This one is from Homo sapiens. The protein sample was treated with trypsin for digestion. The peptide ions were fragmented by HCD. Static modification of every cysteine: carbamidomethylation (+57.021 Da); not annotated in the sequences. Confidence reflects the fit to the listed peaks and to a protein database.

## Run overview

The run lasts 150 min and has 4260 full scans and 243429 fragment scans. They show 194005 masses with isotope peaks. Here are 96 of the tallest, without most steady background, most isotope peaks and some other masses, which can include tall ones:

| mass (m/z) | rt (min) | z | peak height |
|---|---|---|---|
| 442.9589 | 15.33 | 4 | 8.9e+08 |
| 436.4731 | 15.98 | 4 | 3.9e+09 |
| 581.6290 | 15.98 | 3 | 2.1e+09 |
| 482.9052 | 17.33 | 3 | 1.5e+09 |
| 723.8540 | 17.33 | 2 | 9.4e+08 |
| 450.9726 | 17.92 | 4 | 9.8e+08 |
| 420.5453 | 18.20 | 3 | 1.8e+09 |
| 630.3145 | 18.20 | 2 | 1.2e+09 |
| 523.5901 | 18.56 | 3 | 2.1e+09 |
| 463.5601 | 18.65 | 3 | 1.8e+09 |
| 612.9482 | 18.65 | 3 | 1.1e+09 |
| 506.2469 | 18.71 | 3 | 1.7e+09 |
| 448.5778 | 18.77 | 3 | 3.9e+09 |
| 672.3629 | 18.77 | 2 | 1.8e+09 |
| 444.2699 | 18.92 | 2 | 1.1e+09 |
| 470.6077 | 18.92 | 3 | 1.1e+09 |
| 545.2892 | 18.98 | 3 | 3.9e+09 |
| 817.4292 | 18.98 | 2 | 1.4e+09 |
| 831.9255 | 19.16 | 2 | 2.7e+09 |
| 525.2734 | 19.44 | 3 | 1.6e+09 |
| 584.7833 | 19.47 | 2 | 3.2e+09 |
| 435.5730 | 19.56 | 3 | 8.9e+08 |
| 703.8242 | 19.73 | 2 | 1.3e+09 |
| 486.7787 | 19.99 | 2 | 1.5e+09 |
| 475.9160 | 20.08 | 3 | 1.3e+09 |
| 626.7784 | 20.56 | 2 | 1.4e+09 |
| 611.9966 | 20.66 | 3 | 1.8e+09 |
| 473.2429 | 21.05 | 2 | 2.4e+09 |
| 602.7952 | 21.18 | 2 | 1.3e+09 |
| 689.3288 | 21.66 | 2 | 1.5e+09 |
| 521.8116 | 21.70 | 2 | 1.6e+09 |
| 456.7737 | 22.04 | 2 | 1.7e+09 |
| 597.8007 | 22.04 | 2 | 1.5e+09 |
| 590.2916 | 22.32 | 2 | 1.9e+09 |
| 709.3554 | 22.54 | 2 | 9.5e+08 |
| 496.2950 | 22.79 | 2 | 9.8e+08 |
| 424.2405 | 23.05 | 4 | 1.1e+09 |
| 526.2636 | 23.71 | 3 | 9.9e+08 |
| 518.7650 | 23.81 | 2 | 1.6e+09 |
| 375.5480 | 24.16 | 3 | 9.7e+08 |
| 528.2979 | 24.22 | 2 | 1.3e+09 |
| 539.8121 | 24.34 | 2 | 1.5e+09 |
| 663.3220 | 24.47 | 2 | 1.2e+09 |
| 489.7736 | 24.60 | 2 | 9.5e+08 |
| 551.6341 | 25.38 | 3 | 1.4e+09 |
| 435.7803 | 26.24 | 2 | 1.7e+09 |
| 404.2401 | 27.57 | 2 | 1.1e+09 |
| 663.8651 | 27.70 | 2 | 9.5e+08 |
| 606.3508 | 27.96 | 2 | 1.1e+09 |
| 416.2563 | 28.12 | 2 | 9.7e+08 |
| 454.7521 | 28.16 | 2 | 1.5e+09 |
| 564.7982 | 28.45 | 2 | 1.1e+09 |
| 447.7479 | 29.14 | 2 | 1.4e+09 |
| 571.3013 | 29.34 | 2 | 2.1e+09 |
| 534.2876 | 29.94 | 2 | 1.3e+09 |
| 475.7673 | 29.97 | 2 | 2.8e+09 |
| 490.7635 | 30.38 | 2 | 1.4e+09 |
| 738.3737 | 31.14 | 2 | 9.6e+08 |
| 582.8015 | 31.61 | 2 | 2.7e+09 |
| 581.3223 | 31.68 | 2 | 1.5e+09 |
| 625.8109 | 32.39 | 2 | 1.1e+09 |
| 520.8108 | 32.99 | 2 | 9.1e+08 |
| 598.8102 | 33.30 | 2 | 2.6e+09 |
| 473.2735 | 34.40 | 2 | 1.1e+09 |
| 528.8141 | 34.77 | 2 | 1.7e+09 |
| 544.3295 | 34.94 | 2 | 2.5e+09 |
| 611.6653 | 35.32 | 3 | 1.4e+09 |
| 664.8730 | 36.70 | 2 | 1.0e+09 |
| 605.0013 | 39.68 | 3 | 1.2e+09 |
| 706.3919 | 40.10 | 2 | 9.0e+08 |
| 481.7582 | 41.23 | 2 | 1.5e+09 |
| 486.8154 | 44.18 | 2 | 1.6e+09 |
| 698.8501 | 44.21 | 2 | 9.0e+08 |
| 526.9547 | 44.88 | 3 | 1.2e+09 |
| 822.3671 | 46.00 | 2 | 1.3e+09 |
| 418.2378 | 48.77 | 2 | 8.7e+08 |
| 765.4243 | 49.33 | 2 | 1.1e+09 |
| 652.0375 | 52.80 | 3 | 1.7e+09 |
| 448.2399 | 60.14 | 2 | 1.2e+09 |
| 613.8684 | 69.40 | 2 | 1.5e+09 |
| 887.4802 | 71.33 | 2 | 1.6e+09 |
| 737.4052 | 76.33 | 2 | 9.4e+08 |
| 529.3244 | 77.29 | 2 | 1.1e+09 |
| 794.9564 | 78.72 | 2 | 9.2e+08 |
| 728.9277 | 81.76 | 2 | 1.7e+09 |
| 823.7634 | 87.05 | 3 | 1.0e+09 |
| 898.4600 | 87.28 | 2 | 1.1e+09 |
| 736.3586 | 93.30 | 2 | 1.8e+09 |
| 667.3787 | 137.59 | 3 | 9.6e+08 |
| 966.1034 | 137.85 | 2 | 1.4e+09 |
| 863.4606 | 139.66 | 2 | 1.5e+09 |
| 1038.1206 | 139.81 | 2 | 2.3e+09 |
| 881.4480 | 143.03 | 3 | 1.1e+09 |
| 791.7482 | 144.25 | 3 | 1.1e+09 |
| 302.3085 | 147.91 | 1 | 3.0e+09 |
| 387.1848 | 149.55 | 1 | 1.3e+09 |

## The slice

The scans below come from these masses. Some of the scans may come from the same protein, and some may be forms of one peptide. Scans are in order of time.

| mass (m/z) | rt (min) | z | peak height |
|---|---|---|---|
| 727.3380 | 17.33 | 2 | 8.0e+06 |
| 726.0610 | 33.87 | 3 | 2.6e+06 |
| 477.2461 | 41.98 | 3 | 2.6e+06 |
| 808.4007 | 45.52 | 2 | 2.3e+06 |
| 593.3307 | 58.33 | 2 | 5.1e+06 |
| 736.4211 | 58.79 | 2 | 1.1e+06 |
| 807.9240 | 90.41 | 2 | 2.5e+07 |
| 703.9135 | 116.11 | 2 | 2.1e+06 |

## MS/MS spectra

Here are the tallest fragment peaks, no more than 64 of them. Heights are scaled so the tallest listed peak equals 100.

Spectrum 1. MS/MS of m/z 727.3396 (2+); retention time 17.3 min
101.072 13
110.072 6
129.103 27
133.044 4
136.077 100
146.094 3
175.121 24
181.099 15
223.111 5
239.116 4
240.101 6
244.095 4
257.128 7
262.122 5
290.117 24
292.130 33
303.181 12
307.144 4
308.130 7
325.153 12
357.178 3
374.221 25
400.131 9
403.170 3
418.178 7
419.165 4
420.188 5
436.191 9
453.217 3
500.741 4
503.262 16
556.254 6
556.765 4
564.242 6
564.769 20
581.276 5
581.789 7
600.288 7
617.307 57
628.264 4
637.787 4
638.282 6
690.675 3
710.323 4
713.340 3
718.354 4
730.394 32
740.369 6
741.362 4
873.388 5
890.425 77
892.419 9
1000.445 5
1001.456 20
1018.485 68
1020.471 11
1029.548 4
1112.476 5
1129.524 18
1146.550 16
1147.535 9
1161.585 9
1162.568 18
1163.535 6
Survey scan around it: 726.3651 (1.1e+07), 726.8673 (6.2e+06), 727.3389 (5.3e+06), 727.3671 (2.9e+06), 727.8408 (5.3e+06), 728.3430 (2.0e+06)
Assignments: y1 = 175.121; y2 = 303.181; y3 = 374.221; y4 = 503.262; y5 = 617.307; y6 = 730.394; y7 = 890.425; y8 = 1018.485; y9 = 1146.550; b3 = 308.130; b4 = 436.191; b5 = 564.242; y5-NH3 = 600.288; y7-NH3 = 873.388; y8-NH3 = 1001.456; y8-H2O^2+ = 500.741; y9-NH3 = 1129.524; y9-H2O^2+ = 564.769; b3-H2O = 290.117; b4-H2O = 418.178; b4-NH3 = 419.165; internal-NE = 244.095; internal-QQ = 257.128; internal-YQ = 292.130; Imm-Q = 101.072; Imm-C(cam) = 133.044; Imm-Y = 136.077
Rank 1: GSYQQCINEAQR
Probability correct: 0.99
Protein: Coatomer subunit epsilon (COPE, O14579)

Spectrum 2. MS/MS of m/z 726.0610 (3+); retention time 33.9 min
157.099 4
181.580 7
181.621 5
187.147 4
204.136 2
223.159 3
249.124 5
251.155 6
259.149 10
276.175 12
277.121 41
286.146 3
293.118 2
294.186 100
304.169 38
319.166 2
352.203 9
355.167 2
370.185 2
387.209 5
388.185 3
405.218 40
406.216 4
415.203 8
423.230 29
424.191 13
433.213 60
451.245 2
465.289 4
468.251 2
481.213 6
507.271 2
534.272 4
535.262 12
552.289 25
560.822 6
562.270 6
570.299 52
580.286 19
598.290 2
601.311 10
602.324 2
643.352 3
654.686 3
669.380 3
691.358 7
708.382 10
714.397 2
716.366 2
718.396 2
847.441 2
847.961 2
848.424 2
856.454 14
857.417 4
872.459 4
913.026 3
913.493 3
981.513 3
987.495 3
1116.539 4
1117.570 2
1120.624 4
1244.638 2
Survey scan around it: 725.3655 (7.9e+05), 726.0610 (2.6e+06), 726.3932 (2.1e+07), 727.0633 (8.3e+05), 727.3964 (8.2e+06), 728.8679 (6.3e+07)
Assignments: y5 = 601.311; y6 = 714.397; y8 = 872.459; y9 = 987.495; y10 = 1116.539; y11 = 1244.638; y15^2+ = 856.454; y17^2+ = 981.513; b3 = 352.203; b4 = 465.289; y15-H2O^2+ = 847.441; a2 = 187.147
Rank 1: TIHLPEQLKEDGTLPTNNR
Probability correct: 0.90
Protein: Testis-expressed protein 10 (TEX10, Q9NXF1)

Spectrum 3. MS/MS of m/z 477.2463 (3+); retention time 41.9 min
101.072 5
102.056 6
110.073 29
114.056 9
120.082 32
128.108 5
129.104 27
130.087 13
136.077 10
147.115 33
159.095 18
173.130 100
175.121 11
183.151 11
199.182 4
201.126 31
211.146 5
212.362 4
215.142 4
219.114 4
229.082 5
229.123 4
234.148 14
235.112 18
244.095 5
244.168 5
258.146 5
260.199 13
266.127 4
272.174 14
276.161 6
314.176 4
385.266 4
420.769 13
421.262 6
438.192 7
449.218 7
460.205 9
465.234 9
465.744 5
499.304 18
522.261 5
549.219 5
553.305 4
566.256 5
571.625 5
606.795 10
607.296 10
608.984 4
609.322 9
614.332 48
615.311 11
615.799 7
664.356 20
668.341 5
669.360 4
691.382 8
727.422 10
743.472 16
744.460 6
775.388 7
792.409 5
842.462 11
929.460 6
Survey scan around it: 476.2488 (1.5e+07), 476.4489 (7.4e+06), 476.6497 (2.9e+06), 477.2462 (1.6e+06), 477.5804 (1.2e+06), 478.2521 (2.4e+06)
Assignments: y1 = 147.115; y2 = 260.199; y5 = 664.356; y6 = 792.409; y7 = 929.460; y7^2+ = 465.234; y8^2+ = 522.261; y9^2+ = 615.311; b2 = 201.126; y1-H2O = 129.104; y1-NH3 = 130.087; y6-NH3 = 775.388; y9-NH3^2+ = 606.795; a2 = 173.130; internal-HQ = 266.127; internal-WNH = 438.192; Imm-Q = 101.072; Imm-H = 110.073; Imm-F = 120.082; Imm-W = 159.095; y9-NH3^2+ 13C = 607.296
Rank 1: SIWNHQPCFLK
Probability correct: 0.99
Protein: Vesicular integral-membrane protein VIP36 (LMAN2, Q12907)

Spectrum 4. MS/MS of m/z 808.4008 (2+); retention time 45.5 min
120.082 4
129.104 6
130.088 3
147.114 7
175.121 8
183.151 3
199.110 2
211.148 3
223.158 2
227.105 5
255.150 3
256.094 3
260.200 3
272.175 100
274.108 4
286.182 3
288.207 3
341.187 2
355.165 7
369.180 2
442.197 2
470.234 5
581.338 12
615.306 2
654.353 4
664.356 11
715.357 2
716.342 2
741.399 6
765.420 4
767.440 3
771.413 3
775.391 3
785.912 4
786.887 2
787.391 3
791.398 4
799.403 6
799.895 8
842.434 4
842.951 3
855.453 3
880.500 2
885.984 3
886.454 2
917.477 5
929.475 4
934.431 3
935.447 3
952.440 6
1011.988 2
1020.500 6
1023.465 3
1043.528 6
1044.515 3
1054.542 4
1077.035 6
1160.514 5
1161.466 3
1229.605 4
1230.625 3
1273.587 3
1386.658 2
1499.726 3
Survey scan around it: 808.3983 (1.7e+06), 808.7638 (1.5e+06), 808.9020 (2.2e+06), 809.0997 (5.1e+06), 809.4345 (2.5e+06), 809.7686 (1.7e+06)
Compared with scan 3, this peptide measures about 186.07 Da heavier. Recurring here: scan 3's y1, y2, y5, y7 and y9^2+.
Assignments: y1 = 147.114; y2 = 260.200; y5 = 664.356; y7 = 929.475; y8 = 1043.528; y9 = 1229.605; y9^2+ = 615.306; y11^2+ = 715.357; b3 = 274.108; b8 = 952.440; y1-H2O = 129.104; y1-NH3 = 130.088; y6-NH3 = 775.391; b3-H2O = 256.094; b4-H2O = 369.180; b8-H2O = 934.431; Imm-F = 120.082
Rank 1: EGSIWNHQPCFLK
Probability correct: 0.99
Protein: Vesicular integral-membrane protein VIP36 (LMAN2, Q12907)

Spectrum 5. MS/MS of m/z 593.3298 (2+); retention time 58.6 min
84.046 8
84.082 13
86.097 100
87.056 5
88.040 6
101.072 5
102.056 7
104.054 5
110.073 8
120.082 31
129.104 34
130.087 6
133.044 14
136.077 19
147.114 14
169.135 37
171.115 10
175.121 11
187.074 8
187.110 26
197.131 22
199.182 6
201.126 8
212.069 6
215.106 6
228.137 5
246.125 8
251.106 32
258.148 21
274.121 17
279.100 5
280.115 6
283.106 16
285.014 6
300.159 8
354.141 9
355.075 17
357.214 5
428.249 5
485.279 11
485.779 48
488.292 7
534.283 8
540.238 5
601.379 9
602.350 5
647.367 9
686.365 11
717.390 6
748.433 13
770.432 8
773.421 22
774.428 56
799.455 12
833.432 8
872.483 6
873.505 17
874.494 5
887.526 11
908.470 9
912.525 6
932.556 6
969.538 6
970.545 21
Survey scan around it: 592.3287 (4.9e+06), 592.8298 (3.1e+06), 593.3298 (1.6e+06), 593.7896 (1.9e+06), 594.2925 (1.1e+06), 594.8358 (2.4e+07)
Assignments: y1 = 175.121; y6 = 686.365; y7 = 799.455; y8 = 912.525; b2 = 274.121; a2 = 246.125; Imm-L/I = 86.097; Imm-N = 87.056
Rank 1: SWILSVNPNR
Probability correct: 0.55
Not ruled out: something else (0.45)
Protein: Testis-expressed protein 10 (TEX10, Q9NXF1), if the peptide is right

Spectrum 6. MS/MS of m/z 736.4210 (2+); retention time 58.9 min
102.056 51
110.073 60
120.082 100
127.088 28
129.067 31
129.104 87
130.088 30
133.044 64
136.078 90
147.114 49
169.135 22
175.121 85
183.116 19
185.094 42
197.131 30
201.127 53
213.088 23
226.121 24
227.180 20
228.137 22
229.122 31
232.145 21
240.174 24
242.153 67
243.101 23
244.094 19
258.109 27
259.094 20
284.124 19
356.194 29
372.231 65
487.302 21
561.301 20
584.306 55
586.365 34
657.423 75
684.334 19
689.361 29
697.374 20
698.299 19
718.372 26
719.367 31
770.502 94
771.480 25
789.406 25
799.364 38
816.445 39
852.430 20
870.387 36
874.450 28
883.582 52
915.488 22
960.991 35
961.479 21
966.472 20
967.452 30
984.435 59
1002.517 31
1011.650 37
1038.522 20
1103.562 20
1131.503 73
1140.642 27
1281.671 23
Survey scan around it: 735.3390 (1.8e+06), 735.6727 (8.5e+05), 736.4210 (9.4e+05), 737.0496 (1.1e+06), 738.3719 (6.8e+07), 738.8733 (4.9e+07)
Assignments: y1 = 175.121; y4 = 487.302; y5 = 586.365; y6 = 657.423; y7 = 770.502; y8 = 883.582; y9 = 1011.650; b2-H2O = 185.094; b6-H2O = 684.334; Imm-E = 102.056
Rank 1: TTEEQLLAVQAIR
Probability correct: 0.99
Protein: REST corepressor 1 (RCOR1, Q9UKL0)

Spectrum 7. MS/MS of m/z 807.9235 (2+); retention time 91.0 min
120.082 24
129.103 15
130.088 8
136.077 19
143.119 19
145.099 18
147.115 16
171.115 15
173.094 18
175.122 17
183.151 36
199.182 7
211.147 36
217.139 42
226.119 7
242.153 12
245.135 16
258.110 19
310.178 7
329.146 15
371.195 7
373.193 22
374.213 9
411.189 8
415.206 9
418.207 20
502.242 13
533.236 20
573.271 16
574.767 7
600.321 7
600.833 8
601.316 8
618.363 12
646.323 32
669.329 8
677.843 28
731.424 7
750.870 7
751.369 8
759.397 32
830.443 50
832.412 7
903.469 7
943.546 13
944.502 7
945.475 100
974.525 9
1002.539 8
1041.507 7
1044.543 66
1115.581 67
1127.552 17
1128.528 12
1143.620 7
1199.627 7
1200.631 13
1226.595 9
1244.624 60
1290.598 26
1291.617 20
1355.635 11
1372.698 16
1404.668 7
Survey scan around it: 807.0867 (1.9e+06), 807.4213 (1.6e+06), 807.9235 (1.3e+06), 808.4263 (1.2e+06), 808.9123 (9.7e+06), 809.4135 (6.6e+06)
Assignments: y1 = 147.115; y8 = 1044.543; y10 = 1244.624; b2 = 242.153; b3 = 371.195; b11 = 1355.635; y1-H2O = 129.103; y1-NH3 = 130.088; y3-NH3 = 374.213; Imm-Y = 136.077
Rank 1: QLEAEQAYKYMIK
Probability correct: 0.90
Protein: Cilia- and flagella-associated protein 70 (CFAP70, Q5T0N1)

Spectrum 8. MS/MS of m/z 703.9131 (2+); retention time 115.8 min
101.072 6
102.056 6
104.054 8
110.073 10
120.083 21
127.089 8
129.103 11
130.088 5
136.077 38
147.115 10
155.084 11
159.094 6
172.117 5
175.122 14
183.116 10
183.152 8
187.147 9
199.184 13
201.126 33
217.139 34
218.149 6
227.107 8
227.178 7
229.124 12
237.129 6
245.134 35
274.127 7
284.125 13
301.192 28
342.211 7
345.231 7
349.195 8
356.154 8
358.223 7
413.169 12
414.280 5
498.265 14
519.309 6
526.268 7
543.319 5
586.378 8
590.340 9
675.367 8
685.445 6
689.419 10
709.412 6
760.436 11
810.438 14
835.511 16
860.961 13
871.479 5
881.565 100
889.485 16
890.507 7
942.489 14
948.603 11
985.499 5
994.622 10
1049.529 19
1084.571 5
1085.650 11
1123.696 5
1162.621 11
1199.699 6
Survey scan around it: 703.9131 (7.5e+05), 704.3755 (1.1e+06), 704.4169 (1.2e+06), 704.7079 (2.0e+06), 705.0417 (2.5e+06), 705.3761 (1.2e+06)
Assignments: y1 = 175.122; y5 = 586.378; y6 = 685.445; y8 = 881.565; y10 = 1123.696; b2 = 155.084; b3 = 284.125; b4 = 413.169; a2 = 127.089; Imm-Q = 101.072; Imm-E = 102.056
Rank 1: GPEELPVVGQLLR
Probability correct: 0.99
Protein: Testis-expressed protein 10 (TEX10, Q9NXF1)

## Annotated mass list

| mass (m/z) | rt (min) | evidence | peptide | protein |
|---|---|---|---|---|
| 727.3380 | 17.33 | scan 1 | GSYQQCINEAQR | COPE |
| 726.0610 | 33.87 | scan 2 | TIHLPEQLKEDGTLPTNNR | TEX10 |
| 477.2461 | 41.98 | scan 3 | SIWNHQPCFLK | LMAN2 |
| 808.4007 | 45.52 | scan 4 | EGSIWNHQPCFLK | LMAN2 |
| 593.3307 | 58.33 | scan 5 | SWILSVNPNR (uncertain) | TEX10, if the peptide is right |
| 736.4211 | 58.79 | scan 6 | TTEEQLLAVQAIR | RCOR1 |
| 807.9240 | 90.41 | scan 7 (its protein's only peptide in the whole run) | QLEAEQAYKYMIK | CFAP70 (rests on one peptide) |
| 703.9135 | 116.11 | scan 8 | GPEELPVVGQLLR | TEX10 |

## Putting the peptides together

- Scans 2 and 8: 2 peptides of Testis-expressed protein 10 (TEX10, Q9NXF1). These scans cover residues 37-55 and 853-865 of its 929 residues. Scan 5 may belong here too.
- Scans 3 and 4: 2 peptides of Vesicular integral-membrane protein VIP36 (LMAN2, Q12907). These scans cover residues 98-110 of its 356 residues.